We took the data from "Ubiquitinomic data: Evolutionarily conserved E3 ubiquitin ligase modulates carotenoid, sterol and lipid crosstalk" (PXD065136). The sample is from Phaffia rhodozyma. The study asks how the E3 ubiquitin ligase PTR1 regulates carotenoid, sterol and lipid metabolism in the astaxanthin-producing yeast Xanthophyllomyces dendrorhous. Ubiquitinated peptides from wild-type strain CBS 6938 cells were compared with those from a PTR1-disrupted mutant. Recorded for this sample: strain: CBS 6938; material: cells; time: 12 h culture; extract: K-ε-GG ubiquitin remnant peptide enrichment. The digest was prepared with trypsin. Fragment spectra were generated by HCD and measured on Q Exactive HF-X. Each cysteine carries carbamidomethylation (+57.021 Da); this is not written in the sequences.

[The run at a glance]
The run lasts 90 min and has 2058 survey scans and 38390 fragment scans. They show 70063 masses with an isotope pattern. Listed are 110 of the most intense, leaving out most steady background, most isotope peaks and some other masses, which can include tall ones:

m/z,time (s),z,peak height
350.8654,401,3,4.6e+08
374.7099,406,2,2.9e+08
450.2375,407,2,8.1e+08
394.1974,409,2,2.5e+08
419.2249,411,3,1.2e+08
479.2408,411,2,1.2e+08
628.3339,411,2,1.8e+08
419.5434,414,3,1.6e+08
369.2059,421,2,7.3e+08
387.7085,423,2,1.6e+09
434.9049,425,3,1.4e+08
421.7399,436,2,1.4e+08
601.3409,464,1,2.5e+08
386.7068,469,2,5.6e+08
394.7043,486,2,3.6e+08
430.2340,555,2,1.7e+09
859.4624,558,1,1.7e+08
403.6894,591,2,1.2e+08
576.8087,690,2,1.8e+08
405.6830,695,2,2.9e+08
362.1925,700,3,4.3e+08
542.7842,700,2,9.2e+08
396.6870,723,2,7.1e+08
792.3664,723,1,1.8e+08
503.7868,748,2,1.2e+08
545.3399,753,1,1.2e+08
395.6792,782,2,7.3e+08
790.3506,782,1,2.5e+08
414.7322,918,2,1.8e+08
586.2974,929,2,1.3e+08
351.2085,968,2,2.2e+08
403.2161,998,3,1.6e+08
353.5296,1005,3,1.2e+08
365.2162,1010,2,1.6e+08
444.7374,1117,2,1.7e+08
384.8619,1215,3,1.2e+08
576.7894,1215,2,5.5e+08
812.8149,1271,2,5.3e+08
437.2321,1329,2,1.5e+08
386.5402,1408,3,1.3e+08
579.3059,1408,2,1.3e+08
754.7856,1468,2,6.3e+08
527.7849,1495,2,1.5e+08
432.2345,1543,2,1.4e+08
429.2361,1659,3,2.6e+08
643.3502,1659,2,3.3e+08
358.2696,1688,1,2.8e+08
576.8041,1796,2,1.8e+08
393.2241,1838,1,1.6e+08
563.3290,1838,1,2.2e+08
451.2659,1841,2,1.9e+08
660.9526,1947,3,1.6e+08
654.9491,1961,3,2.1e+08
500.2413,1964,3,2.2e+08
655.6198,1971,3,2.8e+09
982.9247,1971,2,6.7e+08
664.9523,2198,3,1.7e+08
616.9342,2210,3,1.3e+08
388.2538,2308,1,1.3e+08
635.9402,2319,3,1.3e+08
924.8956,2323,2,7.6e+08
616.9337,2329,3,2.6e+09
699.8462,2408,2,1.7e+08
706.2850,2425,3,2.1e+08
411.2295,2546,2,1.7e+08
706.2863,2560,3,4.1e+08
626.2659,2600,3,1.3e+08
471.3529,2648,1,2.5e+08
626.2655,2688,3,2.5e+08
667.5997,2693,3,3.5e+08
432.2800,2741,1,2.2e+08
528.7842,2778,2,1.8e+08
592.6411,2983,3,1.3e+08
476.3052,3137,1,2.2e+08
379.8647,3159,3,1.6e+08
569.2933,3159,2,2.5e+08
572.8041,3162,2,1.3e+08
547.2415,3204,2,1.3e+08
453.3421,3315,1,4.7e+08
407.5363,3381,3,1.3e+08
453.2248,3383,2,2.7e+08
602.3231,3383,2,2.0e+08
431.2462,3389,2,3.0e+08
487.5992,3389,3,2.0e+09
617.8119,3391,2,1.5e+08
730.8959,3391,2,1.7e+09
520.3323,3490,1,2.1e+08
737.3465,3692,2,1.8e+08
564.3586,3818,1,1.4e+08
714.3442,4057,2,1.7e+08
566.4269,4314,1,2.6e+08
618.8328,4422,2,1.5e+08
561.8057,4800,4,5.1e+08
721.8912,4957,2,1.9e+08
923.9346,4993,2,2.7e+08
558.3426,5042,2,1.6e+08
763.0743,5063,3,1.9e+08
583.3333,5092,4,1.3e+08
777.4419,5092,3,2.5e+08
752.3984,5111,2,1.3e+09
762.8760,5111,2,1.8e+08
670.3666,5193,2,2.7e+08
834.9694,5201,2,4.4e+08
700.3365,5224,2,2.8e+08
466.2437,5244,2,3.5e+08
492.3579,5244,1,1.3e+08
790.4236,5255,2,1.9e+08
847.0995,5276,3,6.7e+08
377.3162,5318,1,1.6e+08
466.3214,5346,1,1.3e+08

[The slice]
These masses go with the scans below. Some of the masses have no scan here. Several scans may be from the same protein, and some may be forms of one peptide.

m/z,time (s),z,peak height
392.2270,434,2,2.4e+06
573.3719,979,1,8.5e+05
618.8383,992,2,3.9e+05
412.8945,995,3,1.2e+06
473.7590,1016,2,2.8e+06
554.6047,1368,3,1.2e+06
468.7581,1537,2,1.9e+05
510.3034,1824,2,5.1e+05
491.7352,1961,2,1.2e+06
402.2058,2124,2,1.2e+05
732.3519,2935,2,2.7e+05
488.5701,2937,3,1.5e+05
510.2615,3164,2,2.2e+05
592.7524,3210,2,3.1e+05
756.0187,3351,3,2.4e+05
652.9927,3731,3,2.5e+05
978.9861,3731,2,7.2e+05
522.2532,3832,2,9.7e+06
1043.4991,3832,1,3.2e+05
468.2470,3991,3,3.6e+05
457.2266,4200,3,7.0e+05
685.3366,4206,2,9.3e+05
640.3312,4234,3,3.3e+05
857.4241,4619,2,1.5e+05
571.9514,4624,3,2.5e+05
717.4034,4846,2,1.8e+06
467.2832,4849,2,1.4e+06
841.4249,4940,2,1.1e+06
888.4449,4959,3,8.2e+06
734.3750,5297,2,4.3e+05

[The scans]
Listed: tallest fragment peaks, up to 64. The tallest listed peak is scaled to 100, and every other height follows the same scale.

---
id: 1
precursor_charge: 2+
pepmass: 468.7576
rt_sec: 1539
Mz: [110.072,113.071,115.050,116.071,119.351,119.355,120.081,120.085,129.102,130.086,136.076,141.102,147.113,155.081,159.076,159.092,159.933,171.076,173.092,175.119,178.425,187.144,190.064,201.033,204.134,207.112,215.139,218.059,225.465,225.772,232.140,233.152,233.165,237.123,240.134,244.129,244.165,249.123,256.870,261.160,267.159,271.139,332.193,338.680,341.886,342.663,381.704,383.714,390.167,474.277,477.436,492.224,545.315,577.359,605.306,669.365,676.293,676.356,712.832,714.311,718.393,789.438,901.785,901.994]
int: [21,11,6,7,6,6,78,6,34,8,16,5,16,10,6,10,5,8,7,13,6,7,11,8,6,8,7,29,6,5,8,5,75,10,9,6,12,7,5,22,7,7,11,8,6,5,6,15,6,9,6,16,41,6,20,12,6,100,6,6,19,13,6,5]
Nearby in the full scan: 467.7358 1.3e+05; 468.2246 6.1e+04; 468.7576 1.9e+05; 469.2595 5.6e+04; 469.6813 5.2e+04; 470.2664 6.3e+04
Peak labels: 175.119 is y1 +R, 232.140 is y2 +G, 474.277 is y3 +K(+114.04), 545.315 is y4 +A, 676.356 is y5 +M, 338.680 is y5^2, 789.438 is y6 +L, 261.160 is b2 +FL, 381.704 is b6^2, 233.165 is a2, 120.081 is imm. F
Peptide: FLMAK(+114.04)GR
Match probability: 99%
Also possible: none

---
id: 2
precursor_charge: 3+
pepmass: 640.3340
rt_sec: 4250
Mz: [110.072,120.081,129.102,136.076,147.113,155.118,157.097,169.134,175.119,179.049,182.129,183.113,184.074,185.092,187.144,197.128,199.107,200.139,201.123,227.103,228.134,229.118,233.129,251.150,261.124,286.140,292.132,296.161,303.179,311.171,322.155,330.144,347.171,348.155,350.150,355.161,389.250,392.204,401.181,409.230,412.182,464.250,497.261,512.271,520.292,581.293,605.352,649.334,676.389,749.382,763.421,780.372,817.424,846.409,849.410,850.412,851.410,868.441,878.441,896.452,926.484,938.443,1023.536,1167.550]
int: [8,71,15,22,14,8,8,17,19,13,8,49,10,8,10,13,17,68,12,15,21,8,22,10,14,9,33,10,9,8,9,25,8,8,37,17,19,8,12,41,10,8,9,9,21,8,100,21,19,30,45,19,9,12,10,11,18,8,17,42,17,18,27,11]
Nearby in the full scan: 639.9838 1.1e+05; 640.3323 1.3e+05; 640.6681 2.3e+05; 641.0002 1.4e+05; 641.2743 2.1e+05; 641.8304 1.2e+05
Peak labels: 175.119 is y1 +R, 409.230 is y3 +PH, 605.352 is y5 +PV, 303.179 is y5^2, 676.389 is y6 +A, 763.421 is y7 +S, 926.484 is y8 +Y, 1023.536 is y9 +P, 512.271 is y9^2, 817.424 is y15^2, 199.107 is b2 +TP, 286.140 is b3 +S, 581.293 is b6 +PPT, 749.382 is b8 +PA, 896.452 is b9 +F, 392.204 is y3-17, 878.441 is b9-18, 157.097 is internal-PS-28, 169.134 is internal-PV-28, 185.092 is internal-PS, 197.128 is internal-PV, 233.129 is internal-PY-28, 261.124 is internal-PY, 296.161 is internal-PPT, 330.144 is internal-PYS-18, 348.155 is internal-PYS, 464.250 is internal-PPTPA, 110.072 is imm. H, 120.081 is imm. F, 136.076 is imm. Y
Peptide: TPSPPTPAFPYSAPVPHR
Match probability: 99%
Also possible: none

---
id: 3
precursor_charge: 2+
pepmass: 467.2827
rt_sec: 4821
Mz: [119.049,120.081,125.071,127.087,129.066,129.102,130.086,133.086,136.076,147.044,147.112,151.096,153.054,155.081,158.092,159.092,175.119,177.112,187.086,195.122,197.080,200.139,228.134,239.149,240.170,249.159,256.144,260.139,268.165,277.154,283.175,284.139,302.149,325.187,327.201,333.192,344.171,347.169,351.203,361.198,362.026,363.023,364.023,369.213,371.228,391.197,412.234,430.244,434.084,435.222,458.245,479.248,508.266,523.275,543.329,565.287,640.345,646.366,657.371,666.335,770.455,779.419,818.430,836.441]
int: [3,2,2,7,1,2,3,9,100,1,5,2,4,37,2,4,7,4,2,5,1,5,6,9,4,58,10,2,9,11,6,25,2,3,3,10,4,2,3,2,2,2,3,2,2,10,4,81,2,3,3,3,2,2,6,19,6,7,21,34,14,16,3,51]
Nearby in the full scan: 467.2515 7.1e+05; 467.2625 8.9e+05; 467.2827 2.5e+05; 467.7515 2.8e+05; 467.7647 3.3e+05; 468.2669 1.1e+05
Peak labels: none made
Peptide: no reliable match
A peptide near this m/z would explain some peaks: YLNIPWK, charge 2, m/z 467.26; its peaks: 147.112 is y1, 277.154 is b2, 333.192 is y2, 391.197 is b3, 430.244 is y3, 543.329 is y4, 657.371 is y5, 770.455 is y6

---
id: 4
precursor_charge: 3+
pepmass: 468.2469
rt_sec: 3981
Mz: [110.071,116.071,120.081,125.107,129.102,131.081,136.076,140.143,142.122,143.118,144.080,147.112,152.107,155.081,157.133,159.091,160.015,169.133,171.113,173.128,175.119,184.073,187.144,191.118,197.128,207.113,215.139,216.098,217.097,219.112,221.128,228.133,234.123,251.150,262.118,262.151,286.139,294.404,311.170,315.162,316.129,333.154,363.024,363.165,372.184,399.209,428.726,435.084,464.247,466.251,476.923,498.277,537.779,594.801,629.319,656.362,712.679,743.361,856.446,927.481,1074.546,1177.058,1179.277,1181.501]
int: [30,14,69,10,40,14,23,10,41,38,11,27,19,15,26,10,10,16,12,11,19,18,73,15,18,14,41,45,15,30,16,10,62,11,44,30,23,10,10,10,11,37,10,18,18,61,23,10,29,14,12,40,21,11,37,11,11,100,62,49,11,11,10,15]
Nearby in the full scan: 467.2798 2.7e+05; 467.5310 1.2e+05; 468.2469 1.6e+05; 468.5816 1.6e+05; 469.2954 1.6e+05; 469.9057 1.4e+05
Peak labels: 175.119 is y1 +R, 262.151 is y2 +S, 399.209 is y3 +H, 498.277 is y4 +V, 629.319 is y5 +M, 315.162 is y5^2, 743.361 is y6 +N, 372.184 is y6^2, 856.446 is y7 +I, 428.726 is y7^2, 927.481 is y8 +A, 464.247 is y8^2, 1074.546 is y9 +F, 537.779 is y9^2, 594.801 is y10^2 +N, 215.139 is b2 +LT, 197.128 is b2-18, 311.170 is b3-18, 187.144 is a2, 191.118 is internal-FA-28, 216.098 is internal-TN, 219.112 is internal-FA, 228.133 is internal-IN, 234.123 is internal-NF-28, 262.118 is internal-NF, 333.154 is internal-NFA, 363.165 is internal-TNF, 110.071 is imm. H, 120.081 is imm. F
Peptide: LTNFAINMVHSR
Match probability: 99%
Also possible: none

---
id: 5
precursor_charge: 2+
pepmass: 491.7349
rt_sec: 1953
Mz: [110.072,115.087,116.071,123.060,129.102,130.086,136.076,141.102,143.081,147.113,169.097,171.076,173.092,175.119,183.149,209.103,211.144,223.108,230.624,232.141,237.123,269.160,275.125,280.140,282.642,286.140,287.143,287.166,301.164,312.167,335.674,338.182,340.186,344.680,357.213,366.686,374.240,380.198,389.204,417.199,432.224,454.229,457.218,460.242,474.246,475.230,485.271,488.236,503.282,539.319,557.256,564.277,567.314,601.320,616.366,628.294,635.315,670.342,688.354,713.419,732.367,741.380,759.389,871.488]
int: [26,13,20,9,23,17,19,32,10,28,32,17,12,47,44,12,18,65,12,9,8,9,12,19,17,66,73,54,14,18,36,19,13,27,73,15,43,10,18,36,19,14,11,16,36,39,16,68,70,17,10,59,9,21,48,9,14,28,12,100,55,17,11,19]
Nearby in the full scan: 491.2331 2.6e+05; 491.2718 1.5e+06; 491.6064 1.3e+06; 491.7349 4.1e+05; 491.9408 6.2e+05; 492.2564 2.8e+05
Peak labels: 175.119 is y1 +R, 338.182 is y2 +Y, 564.277 is y4 +PE, 282.642 is y4^2, 635.315 is y5 +A, 732.367 is y6 +P, 366.686 is y6^2, 223.108 is a2, 136.076 is imm. Y
Peptide: SYPAPEYR
Match probability: 99%
Also possible: none
Further peaks fit a co-eluting peptide: AAHHAISAPIEGGIK, charge 3, m/z 491.27; its peaks: 143.081 is b2, 147.113 is y1, 280.140 is b3, 374.240 is y4, 417.199 is b4, 488.236 is b5, 503.282 is y5, 601.320 is b6, 616.366 is y6, 688.354 is b7, 713.419 is y7, 759.389 is b8, 871.488 is y9

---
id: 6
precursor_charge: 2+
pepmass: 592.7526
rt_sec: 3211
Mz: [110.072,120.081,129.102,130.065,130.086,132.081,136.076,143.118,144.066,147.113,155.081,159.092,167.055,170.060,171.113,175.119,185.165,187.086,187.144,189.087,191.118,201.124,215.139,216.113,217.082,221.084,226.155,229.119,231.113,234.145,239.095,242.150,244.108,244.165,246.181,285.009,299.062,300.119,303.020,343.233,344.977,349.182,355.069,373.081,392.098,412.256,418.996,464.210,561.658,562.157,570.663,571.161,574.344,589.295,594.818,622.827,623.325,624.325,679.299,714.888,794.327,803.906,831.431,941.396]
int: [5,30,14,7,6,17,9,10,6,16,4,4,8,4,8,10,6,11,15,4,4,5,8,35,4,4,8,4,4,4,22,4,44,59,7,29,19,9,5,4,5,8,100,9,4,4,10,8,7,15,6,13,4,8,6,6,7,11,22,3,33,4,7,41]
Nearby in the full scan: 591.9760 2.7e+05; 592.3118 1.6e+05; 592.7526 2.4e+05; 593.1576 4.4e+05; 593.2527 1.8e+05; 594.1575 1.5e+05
Peak labels: 175.119 is y1 +R, 349.182 is y3 +SS, 464.210 is y4 +D, 679.299 is y6 +SQ, 794.327 is y7 +D, 941.396 is y8 +F, 244.108 is b2 +GW, 216.113 is a2, 120.081 is imm. F, 159.092 is imm. W
Peptide: GWFDSQDSSR
Match probability: 95%
Also possible: none

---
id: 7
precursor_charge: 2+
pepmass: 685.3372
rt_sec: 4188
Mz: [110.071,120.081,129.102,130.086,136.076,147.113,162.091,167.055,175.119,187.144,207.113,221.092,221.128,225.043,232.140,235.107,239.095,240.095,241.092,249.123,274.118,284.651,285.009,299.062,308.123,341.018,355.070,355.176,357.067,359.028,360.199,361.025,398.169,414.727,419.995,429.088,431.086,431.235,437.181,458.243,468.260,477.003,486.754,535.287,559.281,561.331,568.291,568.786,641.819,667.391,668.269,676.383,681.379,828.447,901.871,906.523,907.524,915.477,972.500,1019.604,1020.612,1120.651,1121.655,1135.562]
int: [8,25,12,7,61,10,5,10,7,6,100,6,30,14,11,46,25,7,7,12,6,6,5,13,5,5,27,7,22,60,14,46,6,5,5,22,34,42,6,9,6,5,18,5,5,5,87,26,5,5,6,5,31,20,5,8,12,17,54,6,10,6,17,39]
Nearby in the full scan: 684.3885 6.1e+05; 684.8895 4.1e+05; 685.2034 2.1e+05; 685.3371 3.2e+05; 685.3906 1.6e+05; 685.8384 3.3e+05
Peak labels: 175.119 is y1 +R, 232.140 is y2 +G, 360.199 is y3 +Q, 431.235 is y4 +A, 568.291 is y5 +H, 681.379 is y6 +L, 828.447 is y7 +F, 414.727 is y7^2, 915.477 is y8 +S, 458.243 is y8^2, 972.500 is y9 +G, 486.754 is y9^2, 1135.562 is y10 +Y, 641.819 is y11^2 +F, 235.107 is b2 +SF, 398.169 is b3 +Y, 559.281 is y10-18^2, 437.181 is b4-18, 207.113 is a2, 221.092 is internal-YG, 308.123 is internal-YGS, 110.071 is imm. H, 120.081 is imm. F, 136.076 is imm. Y
Peptide: SFYGSFLHAQGR
Match probability: 99%
Also possible: none

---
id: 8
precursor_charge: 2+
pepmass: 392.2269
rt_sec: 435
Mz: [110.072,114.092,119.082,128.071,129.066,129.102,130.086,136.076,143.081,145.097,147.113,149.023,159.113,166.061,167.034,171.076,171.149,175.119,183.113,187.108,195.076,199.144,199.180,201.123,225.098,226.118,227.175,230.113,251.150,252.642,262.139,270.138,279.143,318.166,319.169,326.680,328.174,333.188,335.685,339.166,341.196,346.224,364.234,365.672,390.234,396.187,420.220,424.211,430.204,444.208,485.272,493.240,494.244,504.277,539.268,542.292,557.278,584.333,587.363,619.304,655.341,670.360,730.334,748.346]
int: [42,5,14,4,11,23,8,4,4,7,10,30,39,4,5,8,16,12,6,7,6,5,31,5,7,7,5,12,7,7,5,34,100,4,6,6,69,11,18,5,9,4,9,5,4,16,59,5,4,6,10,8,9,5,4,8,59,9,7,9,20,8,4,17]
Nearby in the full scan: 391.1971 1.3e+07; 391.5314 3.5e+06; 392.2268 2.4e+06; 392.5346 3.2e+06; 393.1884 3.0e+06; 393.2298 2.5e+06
Peak labels: 175.119 is y1 +R, 333.188 is y3 +GT, 420.220 is y4 +S, 557.278 is y5 +H, 279.143 is y5^2, 670.360 is y6 +L, 335.685 is y6^2, 227.175 is b2 +LL, 364.234 is b3 +H, 539.268 is y5-18, 270.138 is y5-18^2, 326.680 is y6-18^2, 346.224 is b3-18, 199.180 is a2, 225.098 is internal-HS, 251.150 is internal-LH, 110.072 is imm. H
Peptide: LLHSGTR
Match probability: 99%
Also possible: none

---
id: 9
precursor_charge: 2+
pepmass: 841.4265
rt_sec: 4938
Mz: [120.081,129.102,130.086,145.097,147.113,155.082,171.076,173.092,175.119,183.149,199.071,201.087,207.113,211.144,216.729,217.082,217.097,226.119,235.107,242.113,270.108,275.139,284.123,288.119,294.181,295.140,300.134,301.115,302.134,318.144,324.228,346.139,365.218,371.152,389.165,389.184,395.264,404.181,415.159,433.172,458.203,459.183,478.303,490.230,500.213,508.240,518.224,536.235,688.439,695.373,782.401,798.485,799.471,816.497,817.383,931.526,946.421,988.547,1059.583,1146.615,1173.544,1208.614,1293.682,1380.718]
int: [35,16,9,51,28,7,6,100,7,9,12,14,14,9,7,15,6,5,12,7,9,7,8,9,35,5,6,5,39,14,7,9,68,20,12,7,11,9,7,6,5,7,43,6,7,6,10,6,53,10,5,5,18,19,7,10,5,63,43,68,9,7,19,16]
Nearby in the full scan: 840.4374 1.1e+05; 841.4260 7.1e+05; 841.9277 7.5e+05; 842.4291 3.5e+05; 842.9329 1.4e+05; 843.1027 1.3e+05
Peak labels: 147.113 is y1 +K, 294.181 is y2 +F, 365.218 is y3 +A, 478.303 is y4 +I, 688.439 is y6 +PI, 816.497 is y7 +Q, 931.526 is y8 +D, 988.547 is y9 +G, 1059.583 is y10 +A, 1146.615 is y11 +S, 1293.682 is y12 +F, 1380.718 is y13 +S, 173.092 is b2 +TA, 302.134 is b3 +E, 389.165 is b4 +S, 536.235 is b5 +F, 129.102 is y1-18, 130.086 is y1-17, 799.471 is y7-17, 155.082 is b2-18, 284.123 is b3-18, 371.152 is b4-18, 518.224 is b5-18, 145.097 is a2, 508.240 is a5, 183.149 is internal-PI-28, 199.071 is internal-ES-18, 201.087 is internal-AE, 207.113 is internal-SF-28, 211.144 is internal-PI, 217.082 is internal-ES, 217.097 is internal-SF-18, 226.119 is internal-QP, 235.107 is internal-SF, 270.108 is internal-AES-18, 288.119 is internal-AES, 301.115 is internal-GDQ, 324.228 is internal-PII, 395.264 is internal-PIIA, 120.081 is imm. F
Peptide: TAESFSAGDQPIIAFK
Match probability: 99%
Also possible: none

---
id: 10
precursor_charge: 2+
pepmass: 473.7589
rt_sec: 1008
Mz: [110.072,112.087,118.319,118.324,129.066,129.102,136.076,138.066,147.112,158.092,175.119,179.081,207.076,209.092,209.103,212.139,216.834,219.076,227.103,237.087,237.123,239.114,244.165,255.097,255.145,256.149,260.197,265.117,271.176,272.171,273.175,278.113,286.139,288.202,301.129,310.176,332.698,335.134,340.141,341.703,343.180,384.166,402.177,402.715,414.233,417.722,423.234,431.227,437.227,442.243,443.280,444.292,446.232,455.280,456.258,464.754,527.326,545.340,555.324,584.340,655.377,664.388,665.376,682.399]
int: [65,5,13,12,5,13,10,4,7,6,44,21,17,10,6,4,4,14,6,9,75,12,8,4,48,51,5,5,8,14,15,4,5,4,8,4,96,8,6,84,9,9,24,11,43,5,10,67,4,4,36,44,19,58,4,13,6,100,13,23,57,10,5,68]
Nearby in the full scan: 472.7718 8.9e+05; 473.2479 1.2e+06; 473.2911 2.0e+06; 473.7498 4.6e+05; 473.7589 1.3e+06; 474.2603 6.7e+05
Peak labels: 175.119 is y1 +R, 288.202 is y2 +I, 444.292 is y4 +GV, 545.340 is y5 +T, 273.175 is y5^2, 682.399 is y6 +H, 341.703 is y6^2, 423.234 is y7^2 +Y, 265.117 is b2 +TY, 402.177 is b3 +H, 158.092 is y1-17, 271.176 is y2-17, 527.326 is y5-18, 664.388 is y6-18, 665.376 is y6-17, 332.698 is y6-18^2, 414.233 is y7-18^2, 384.166 is b3-18, 237.123 is a2, 464.754 is prec-18^2, 239.114 is internal-HT, 301.129 is internal-YH, 110.072 is imm. H, 112.087 is imm. R-17, 136.076 is imm. Y
Peptide: TYHTGVIR
Match probability: 99%
Also possible: none

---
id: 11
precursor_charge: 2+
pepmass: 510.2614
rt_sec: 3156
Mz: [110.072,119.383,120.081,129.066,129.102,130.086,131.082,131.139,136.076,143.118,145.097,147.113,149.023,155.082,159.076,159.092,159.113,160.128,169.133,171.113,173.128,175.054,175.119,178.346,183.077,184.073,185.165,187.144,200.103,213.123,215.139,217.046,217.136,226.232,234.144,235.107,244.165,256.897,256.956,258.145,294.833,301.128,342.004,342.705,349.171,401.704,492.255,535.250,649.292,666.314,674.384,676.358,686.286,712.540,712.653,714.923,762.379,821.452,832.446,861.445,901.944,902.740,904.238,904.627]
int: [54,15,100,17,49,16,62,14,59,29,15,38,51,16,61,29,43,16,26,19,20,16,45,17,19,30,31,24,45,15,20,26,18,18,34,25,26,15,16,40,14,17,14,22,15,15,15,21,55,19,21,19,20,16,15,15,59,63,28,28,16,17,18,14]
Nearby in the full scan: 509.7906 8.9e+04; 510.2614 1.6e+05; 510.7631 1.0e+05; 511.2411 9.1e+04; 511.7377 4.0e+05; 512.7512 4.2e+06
Peak labels: 147.113 is y1 +K, 234.144 is y2 +S, 349.171 is y3 +D, 535.250 is y4 +W, 649.292 is y5 +N, 762.379 is y6 +L, 861.445 is y7 +V, 159.076 is b2 +SA, 258.145 is b3 +V, 129.102 is y1-18, 130.086 is y1-17, 131.082 is a2, 159.092 is imm. W
Peptide: SAVLNWDSK
Match probability: 99%
Also possible: none

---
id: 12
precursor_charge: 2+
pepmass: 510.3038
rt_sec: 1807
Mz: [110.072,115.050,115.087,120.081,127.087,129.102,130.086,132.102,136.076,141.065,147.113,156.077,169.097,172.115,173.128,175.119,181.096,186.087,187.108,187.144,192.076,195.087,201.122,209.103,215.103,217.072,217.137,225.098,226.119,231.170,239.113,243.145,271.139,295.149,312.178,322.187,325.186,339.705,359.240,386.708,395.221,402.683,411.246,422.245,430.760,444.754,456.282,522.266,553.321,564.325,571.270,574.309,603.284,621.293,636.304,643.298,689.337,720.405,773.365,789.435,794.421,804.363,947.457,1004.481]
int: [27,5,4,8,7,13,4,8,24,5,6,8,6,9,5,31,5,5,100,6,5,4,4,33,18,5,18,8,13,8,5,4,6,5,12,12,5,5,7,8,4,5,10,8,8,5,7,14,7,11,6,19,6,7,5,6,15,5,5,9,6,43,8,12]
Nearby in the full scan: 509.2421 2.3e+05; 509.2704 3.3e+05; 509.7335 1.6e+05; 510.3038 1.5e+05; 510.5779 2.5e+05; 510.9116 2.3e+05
Peak labels: 132.102 is y1 +I, 231.170 is y2 +V, 456.282 is y4 +PQ, 209.103 is b2 +AH, 322.187 is b3 +I, 564.325 is b4 +K(+114.04), 789.435 is b6 +PQ, 395.221 is b6^2, 444.754 is b7^2 +V, 386.708 is b6-17^2, 110.072 is imm. H
Peptide: AHIK(+114.04)PQVI
Match probability: 99%
Also possible: none
Further peaks fit a co-eluting peptide: DVDDYVHR, charge 2, m/z 509.73; its peaks: 175.119 is y1, 215.103 is b2, 312.178 is y2, 411.246 is y3, 574.309 is y4, 689.337 is y5, 804.363 is y6

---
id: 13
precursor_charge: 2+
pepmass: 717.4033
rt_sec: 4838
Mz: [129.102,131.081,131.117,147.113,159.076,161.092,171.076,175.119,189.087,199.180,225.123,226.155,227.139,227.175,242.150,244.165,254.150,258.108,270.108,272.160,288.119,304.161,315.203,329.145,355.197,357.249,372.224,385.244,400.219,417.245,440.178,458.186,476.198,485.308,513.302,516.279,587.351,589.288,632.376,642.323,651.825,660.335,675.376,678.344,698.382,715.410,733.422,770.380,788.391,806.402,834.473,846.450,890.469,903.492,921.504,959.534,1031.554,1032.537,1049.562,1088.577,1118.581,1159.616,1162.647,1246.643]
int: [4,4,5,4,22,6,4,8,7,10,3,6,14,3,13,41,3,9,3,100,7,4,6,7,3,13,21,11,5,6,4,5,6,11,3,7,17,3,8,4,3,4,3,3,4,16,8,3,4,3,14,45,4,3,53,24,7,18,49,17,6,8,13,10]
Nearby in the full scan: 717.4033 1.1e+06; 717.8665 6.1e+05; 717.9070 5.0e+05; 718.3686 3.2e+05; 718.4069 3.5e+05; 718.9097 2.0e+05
Peak labels: 147.113 is y1 +K, 244.165 is y2 +P, 315.203 is y3 +A, 372.224 is y4 +G, 485.308 is y5 +L, 632.376 is y6 +F, 733.422 is y7 +T, 834.473 is y8 +T, 921.504 is y9 +S, 1049.562 is y10 +Q, 1162.647 is y11 +I, 159.076 is b2 +TG, 272.160 is b3 +L, 385.244 is b4 +I, 513.302 is b5 +Q, 129.102 is y1-18, 226.155 is y2-18, 227.139 is y2-17, 355.197 is y4-17, 715.410 is y7-18, 903.492 is y9-18, 1031.554 is y10-18, 1032.537 is y10-17, 516.279 is y10-18^2, 254.150 is b3-18, 131.081 is a2, 357.249 is a4, 199.180 is internal-LI-28, 227.175 is internal-LI, 242.150 is internal-IQ
Peptide: TGLIQSTTFLGAPK
Match probability: 99%
Also possible: none
Further peaks fit a co-eluting peptide: TSSAEIMQGIIER, charge 2, m/z 717.87; its peaks: 175.119 is y1, 189.087 is b2, 304.161 is y2, 417.245 is y3, 476.198 is b5, 587.351 is y5, 846.450 is y7, 959.534 is y8, 1088.577 is y9, 1159.616 is y10, 1246.643 is y11

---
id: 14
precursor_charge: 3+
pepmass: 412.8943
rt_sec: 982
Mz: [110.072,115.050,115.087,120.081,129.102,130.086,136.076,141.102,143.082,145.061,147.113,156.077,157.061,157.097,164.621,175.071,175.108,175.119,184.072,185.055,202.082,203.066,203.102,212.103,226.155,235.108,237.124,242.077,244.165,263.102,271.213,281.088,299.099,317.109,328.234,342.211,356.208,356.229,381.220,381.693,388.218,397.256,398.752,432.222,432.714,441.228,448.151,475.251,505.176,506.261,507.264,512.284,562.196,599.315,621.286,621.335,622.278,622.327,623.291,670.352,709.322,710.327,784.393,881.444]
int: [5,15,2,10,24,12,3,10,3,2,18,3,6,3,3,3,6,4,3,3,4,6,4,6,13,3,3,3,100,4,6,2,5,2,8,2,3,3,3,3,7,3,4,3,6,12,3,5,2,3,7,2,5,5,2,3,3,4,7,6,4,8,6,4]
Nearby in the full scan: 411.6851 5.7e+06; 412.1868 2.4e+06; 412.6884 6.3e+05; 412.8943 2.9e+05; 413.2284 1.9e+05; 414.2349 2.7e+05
Peak labels: 147.113 is y1 +K, 397.256 is y3 +HL, 512.284 is y4 +D, 599.315 is y5 +S, 670.352 is y6 +A, 784.393 is y7 +N, 881.444 is y8 +P, 441.228 is y8^2, 356.229 is b2 +K(+114.04)I, 129.102 is y1-18, 130.086 is y1-17, 432.222 is y8-18^2, 432.714 is y8-17^2, 621.335 is b5-17, 328.234 is a2, 110.072 is imm. H
Peptide: K(+114.04)IPNASDHLK
Match probability: 99%
Also possible: none
Further peaks fit a co-eluting peptide: GGSDFDPK, charge 2, m/z 411.68; its peaks: 115.050 is b2, 202.082 is b3, 244.165 is y2, 317.109 is b4, 506.261 is y4, 621.286 is y5

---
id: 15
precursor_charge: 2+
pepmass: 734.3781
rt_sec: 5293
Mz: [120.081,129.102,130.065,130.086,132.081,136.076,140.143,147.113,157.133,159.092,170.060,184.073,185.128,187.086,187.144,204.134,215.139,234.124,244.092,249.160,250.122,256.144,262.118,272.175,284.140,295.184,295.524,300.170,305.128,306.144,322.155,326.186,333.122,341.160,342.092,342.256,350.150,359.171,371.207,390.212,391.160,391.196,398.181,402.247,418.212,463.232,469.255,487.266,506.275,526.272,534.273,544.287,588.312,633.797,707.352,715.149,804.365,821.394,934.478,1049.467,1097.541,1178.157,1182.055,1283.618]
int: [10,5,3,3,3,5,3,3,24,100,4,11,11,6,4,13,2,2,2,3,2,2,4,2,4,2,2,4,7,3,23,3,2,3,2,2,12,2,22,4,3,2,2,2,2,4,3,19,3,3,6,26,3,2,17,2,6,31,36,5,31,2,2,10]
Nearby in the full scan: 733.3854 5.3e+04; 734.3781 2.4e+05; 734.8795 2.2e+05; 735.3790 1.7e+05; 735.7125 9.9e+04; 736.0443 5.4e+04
Peak labels: 147.113 is y1 +K, 204.134 is y2 +G, 390.212 is y3 +W, 487.266 is y4 +P, 544.287 is y5 +G, 707.352 is y6 +Y, 821.394 is y7 +N, 934.478 is y8 +I, 1097.541 is y9 +Y, 1283.618 is y10 +W, 185.128 is b2 +AL, 371.207 is b3 +W, 534.273 is b4 +Y, 129.102 is y1-18, 130.086 is y1-17, 469.255 is y4-18, 804.365 is y7-17, 633.797 is y10-17^2, 157.133 is a2, 506.275 is a4, 256.144 is internal-PW-28, 272.175 is internal-LW-28, 284.140 is internal-PW, 300.170 is internal-LW, 322.155 is internal-WY-28, 341.160 is internal-GPW, 350.150 is internal-WY, 391.196 is internal-YIN, 398.181 is internal-GPWG, 463.232 is internal-LWY, 136.076 is imm. Y, 159.092 is imm. W
Peptide: ALWYINYGPWGK
Match probability: 99%
Also possible: none

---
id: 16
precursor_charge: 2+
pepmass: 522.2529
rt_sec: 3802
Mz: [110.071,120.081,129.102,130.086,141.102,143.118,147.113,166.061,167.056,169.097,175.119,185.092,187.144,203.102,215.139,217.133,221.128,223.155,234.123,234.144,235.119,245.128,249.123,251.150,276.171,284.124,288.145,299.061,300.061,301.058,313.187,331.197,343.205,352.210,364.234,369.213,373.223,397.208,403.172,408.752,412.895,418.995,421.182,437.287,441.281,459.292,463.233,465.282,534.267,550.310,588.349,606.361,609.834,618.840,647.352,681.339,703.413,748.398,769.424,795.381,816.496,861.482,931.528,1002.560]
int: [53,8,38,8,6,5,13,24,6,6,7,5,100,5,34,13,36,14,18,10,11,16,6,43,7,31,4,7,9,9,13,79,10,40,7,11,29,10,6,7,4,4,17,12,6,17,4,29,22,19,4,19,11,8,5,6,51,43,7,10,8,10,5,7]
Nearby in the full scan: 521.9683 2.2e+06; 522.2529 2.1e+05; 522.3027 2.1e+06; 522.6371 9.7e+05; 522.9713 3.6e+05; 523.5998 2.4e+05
Peak labels: 147.113 is y1 +K, 463.233 is y4 +CVG, 534.267 is y5 +A, 681.339 is y6 +F, 795.381 is y7 +N, 249.123 is b2 +TF, 129.102 is y1-18, 130.086 is y1-17, 221.128 is a2, 120.081 is imm. F
Peptide: TFNFACVGK
Match probability: 90%
Also possible: none

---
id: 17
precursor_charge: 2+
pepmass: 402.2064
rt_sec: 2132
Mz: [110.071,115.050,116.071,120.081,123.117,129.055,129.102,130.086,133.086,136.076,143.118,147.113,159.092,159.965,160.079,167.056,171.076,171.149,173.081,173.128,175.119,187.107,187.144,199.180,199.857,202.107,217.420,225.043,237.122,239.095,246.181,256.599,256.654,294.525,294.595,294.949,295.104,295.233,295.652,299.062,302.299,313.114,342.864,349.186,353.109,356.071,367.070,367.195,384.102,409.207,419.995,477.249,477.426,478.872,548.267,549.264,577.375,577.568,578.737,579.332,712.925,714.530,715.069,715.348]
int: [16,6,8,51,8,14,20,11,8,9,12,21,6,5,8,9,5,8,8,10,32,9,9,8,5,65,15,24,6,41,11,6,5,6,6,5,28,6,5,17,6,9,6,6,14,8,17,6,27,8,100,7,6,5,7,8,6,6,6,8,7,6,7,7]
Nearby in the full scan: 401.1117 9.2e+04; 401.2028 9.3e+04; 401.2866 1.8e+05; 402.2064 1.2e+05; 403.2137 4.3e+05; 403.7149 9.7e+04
Peak labels: none made
Peptide: unassigned

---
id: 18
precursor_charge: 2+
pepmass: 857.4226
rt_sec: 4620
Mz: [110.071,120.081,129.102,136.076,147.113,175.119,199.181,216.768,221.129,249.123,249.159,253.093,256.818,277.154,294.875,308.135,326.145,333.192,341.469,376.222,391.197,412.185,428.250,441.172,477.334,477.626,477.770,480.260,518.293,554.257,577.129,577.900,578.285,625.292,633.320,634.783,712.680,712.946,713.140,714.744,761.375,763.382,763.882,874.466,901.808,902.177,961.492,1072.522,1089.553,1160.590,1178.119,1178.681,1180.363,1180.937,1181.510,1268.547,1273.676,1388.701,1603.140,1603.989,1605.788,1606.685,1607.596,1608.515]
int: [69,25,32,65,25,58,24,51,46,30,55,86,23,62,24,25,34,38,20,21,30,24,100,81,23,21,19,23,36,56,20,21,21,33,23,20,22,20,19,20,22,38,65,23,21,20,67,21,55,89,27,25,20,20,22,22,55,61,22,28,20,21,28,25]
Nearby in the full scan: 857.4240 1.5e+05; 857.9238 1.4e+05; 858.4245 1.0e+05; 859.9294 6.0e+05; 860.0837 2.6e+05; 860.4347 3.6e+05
Peak labels: 175.119 is y1 +R, 518.293 is y4 +TLE, 633.320 is y5 +D, 761.375 is y6 +Q, 874.466 is y7 +L, 961.492 is y8 +S, 1089.553 is y9 +Q, 1160.590 is y10 +A, 1273.676 is y11 +L, 1388.701 is y12 +D, 763.382 is y13^2 +H, 326.145 is b3 +TSH, 441.172 is b4 +D, 554.257 is b5 +L, 625.292 is b6 +A, 1072.522 is y9-17, 308.135 is b3-18, 412.185 is b8-17^2, 110.071 is imm. H, 763.882 is y13^2 isotope
Peptide: TSHDLAQSLQDTLER
Match probability: 99%
Also possible: none

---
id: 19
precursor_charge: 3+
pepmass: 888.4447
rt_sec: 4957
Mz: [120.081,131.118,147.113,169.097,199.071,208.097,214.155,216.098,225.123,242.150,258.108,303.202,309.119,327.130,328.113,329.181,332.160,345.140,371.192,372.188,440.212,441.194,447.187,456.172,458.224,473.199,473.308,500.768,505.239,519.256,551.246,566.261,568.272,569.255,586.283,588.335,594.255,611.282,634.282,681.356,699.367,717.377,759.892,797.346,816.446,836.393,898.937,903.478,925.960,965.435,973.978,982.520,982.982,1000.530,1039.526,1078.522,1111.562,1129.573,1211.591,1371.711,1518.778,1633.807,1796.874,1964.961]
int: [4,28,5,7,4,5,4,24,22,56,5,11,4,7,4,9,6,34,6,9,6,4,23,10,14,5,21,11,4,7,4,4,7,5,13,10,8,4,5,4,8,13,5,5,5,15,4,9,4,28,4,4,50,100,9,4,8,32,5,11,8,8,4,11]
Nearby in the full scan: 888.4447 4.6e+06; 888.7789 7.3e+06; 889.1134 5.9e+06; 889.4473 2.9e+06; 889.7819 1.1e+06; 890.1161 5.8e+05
Peak labels: 147.113 is y1 +K, 303.202 is y3 +GV, 473.308 is y5 +GL, 588.335 is y6 +D, 717.377 is y7 +E, 816.446 is y8 +V, 903.478 is y9 +S, 1000.530 is y10 +P, 500.768 is y10^2, 1129.573 is y11 +E, 1371.711 is y12 +K(+114.04), 1518.778 is y13 +F, 759.892 is y13^2, 1633.807 is y14 +D, 1796.874 is y15 +Y, 898.937 is y15^2, 1964.961 is y17 +PA, 982.982 is y17^2, 1039.526 is y18^2 +L, 1211.591 is y21^2 +SQE, 242.150 is b2 +IQ, 329.181 is b3 +S, 586.283 is b5 +QE, 699.367 is b6 +L, 973.978 is b16^2, 982.520 is y10-18, 1111.562 is y11-18, 225.123 is b2-17, 440.212 is b4-17, 568.272 is b5-18, 569.255 is b5-17, 681.356 is b6-18, 214.155 is a2, 169.097 is internal-PA, 216.098 is internal-QS, 258.108 is internal-QE, 327.130 is internal-SQE-18, 332.160 is internal-PAY, 345.140 is internal-SQE, 371.192 is internal-QEL, 372.188 is internal-K(+114.04)E, 447.187 is internal-PAYD, 458.224 is internal-SQEL, 473.199 is internal-QSQE, 505.239 is internal-DFK(+114.04), 519.256 is internal-FK(+114.04)E, 594.255 is internal-PAYDF, 634.282 is internal-DFK(+114.04)E, 836.393 is internal-PAYDFK(+114.04), 120.081 is imm. F
Peptide: IQSQELPAYDFK(+114.04)EPSVEDGLGVK
Match probability: 98%
Also possible: none

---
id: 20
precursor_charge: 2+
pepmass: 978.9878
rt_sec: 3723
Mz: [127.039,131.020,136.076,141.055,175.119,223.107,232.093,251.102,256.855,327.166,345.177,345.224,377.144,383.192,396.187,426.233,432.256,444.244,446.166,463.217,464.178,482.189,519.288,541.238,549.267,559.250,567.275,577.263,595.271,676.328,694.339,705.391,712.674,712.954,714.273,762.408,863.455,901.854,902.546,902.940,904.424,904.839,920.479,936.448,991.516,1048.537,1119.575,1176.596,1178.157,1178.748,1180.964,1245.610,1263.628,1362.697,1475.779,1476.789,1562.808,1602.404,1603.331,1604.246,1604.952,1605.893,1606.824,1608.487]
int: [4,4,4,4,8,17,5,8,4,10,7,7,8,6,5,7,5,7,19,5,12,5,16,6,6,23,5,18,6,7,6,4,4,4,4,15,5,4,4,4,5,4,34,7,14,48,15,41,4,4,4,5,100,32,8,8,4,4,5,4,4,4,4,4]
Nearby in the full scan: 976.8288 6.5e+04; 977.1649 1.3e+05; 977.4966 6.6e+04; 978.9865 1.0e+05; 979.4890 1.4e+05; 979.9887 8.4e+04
Peak labels: 175.119 is y1 +R, 345.224 is y3 +GL, 432.256 is y4 +S, 519.288 is y5 +S, 705.391 is y7 +SV, 762.408 is y8 +G, 863.455 is y9 +T, 920.479 is y10 +G, 991.516 is y11 +A, 1048.537 is y12 +G, 1119.575 is y13 +A, 1176.596 is y14 +G, 1263.628 is y15 +S, 1362.697 is y16 +V, 1475.779 is y17 +L, 1562.808 is y18 +S, 251.102 is b2 +SY, 482.189 is b5 +SGS, 595.271 is b6 +L, 694.339 is b7 +V, 1245.610 is y15-18, 377.144 is b4-18, 464.178 is b5-18, 577.263 is b6-18, 676.328 is b7-18, 223.107 is a2, 567.275 is a6, 232.093 is internal-SGS, 345.177 is internal-SGSL, 136.076 is imm. Y, 1476.789 is y17 isotope
Peptide: SYSGSLVSGAGAGTGSVSSGLR
Match probability: 99%
Also possible: none

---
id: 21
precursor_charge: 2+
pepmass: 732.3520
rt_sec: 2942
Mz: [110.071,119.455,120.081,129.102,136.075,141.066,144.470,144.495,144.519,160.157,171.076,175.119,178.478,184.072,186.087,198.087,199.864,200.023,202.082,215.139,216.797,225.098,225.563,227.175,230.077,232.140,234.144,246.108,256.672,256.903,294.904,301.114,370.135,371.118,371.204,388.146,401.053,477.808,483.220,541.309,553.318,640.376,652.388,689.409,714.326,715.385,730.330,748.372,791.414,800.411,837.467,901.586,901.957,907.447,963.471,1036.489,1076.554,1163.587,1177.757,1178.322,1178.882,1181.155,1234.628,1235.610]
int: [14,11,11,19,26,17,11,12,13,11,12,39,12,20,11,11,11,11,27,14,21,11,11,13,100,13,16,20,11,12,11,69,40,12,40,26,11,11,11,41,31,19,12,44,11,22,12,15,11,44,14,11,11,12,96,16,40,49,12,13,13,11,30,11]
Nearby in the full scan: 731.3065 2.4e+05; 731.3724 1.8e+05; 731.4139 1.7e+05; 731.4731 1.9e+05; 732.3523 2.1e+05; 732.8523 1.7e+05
Peak labels: 234.144 is y2 +SK, 371.204 is y3 +H, 541.309 is y5 +GL, 640.376 is y6 +V, 800.411 is y7 +C, 963.471 is y8 +Y, 1076.554 is y9 +L, 1163.587 is y10 +S, 1234.628 is y11 +A, 230.077 is b2 +ND, 301.114 is b3 +A, 388.146 is b4 +S, 129.102 is y1-18, 370.135 is b4-18, 371.118 is b4-17, 483.220 is b5-18, 202.082 is a2, 225.098 is internal-HS, 110.071 is imm. H, 136.075 is imm. Y
Peptide: NDASLYCVGLHSK
Match probability: 99%
Also possible: none

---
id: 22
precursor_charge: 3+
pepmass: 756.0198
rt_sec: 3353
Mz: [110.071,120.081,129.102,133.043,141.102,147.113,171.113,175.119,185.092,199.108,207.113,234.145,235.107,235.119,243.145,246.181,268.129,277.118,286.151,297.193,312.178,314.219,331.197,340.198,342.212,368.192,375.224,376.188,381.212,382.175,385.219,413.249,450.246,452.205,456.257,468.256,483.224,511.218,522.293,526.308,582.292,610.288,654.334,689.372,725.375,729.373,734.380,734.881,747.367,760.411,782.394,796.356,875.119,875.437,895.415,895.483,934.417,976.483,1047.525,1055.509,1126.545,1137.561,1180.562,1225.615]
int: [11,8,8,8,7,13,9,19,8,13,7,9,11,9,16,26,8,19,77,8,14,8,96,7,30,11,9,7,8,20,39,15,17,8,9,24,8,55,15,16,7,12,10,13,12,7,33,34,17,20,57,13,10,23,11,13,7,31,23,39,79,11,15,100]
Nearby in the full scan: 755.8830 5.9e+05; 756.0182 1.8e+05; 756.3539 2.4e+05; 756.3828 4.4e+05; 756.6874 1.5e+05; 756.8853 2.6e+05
Peak labels: 175.119 is y1 +R, 312.178 is y2 +H, 526.308 is y4 +TL, 689.372 is y5 +Y, 760.411 is y6 +A, 875.437 is y7 +D, 976.483 is y8 +T, 1047.525 is y9 +A, 934.417 is y17^2, 199.108 is b2 +TP, 268.129 is b3-18, 381.212 is b4-18, 171.113 is a2, 110.071 is imm. H, 133.043 is imm. C(cam)
Peptide: TPSLAETGSSCQATDAYTLHR
Match probability: 99%
Also possible: none

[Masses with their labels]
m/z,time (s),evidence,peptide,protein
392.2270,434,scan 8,LLHSGTR,Ribosome production factor 2 homolog (A0A0F7SQP3)
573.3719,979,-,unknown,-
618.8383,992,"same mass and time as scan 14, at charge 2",K(+114.04)IPNASDHLK,Hexose transport-related protein (A0A0F7SRR6)
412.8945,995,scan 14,K(+114.04)IPNASDHLK,Hexose transport-related protein (A0A0F7SRR6)
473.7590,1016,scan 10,TYHTGVIR,"Transcription factor, component of CCR4 transcriptional complex (A0A0F7SLA0)"
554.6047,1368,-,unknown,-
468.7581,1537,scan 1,FLMAK(+114.04)GR,Hexose transport-related protein (A0A0F7SRR6)
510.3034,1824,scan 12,AHIK(+114.04)PQVI,Hexose transport-related protein (A0A0F7SRR6)
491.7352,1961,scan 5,SYPAPEYR,Replication protein A subunit (A0A0F7ST61)
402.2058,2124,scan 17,unknown,-
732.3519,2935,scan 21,NDASLYCVGLHSK,Ribosome production factor 2 homolog (A0A0F7SQP3)
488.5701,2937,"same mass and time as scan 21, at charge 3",NDASLYCVGLHSK,Ribosome production factor 2 homolog (A0A0F7SQP3)
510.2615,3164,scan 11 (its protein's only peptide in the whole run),SAVLNWDSK,cellulase (A0A0F7ST51) (rests on one peptide)
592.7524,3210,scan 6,GWFDSQDSSR,Replication protein A subunit (A0A0F7ST61)
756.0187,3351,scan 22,TPSLAETGSSCQATDAYTLHR,"Transcription factor, component of CCR4 transcriptional complex (A0A0F7SLA0)"
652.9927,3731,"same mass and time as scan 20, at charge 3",SYSGSLVSGAGAGTGSVSSGLR,Replication protein A subunit (A0A0F7ST61)
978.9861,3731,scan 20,SYSGSLVSGAGAGTGSVSSGLR,Replication protein A subunit (A0A0F7ST61)
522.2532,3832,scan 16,TFNFACVGK,Replication protein A subunit (A0A0F7ST61)
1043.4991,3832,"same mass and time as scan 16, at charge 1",TFNFACVGK,Replication protein A subunit (A0A0F7ST61)
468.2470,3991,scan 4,LTNFAINMVHSR,Replication protein A subunit (A0A0F7ST61)
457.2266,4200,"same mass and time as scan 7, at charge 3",SFYGSFLHAQGR,"Transcription factor, component of CCR4 transcriptional complex (A0A0F7SLA0)"
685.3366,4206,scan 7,SFYGSFLHAQGR,"Transcription factor, component of CCR4 transcriptional complex (A0A0F7SLA0)"
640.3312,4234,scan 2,TPSPPTPAFPYSAPVPHR,"Transcription factor, component of CCR4 transcriptional complex (A0A0F7SLA0)"
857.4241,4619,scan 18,TSHDLAQSLQDTLER,Mitochondrial Fe2 transporter MMT1 and related transporters (Cation diffusion facilitator superfamily) (A0A0F7SLM5)
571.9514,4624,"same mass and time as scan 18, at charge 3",TSHDLAQSLQDTLER,Mitochondrial Fe2 transporter MMT1 and related transporters (Cation diffusion facilitator superfamily) (A0A0F7SLM5)
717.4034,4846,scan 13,TGLIQSTTFLGAPK,"Cytochrome c oxidase, subunit IV/COX5b (A0A0F7SVC4)"
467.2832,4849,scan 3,unknown,-
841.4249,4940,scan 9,TAESFSAGDQPIIAFK,Replication protein A subunit (A0A0F7ST61)
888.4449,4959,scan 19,IQSQELPAYDFK(+114.04)EPSVEDGLGVK,Hexose transport-related protein (A0A0F7SRR6)
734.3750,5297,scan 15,ALWYINYGPWGK,"Cytochrome c oxidase, subunit IV/COX5b (A0A0F7SVC4)"

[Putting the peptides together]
- Scans 1, 12, 14 and 19: 4 peptides of Hexose transport-related protein (A0A0F7SRR6, Phaffia rhodozyma). These scans cover residues 8-17, 220-226 and 497-527 of its 527 residues.
- Scans 2, 7, 10 and 22: 4 peptides of Transcription factor, component of CCR4 transcriptional complex (A0A0F7SLA0, Phaffia rhodozyma). These scans cover residues 70-87, 118-129, 249-269 and 315-322 of its 444 residues.
- Scans 4, 5, 6, 9, 16 and 20: 6 peptides of Replication protein A subunit (A0A0F7ST61, Phaffia rhodozyma). These scans cover residues 84-95, 357-372, 406-415, 419-440, 506-513 and 569-577 of its 617 residues.
- Scans 8 and 21: 2 peptides of Ribosome production factor 2 homolog (A0A0F7SQP3, Phaffia rhodozyma). These scans cover residues 82-94 and 219-225 of its 319 residues.
- Scans 13 and 15: 2 peptides of Cytochrome c oxidase, subunit IV/COX5b (A0A0F7SVC4, Phaffia rhodozyma). These scans cover residues 212-223 and 296-309 of its 311 residues.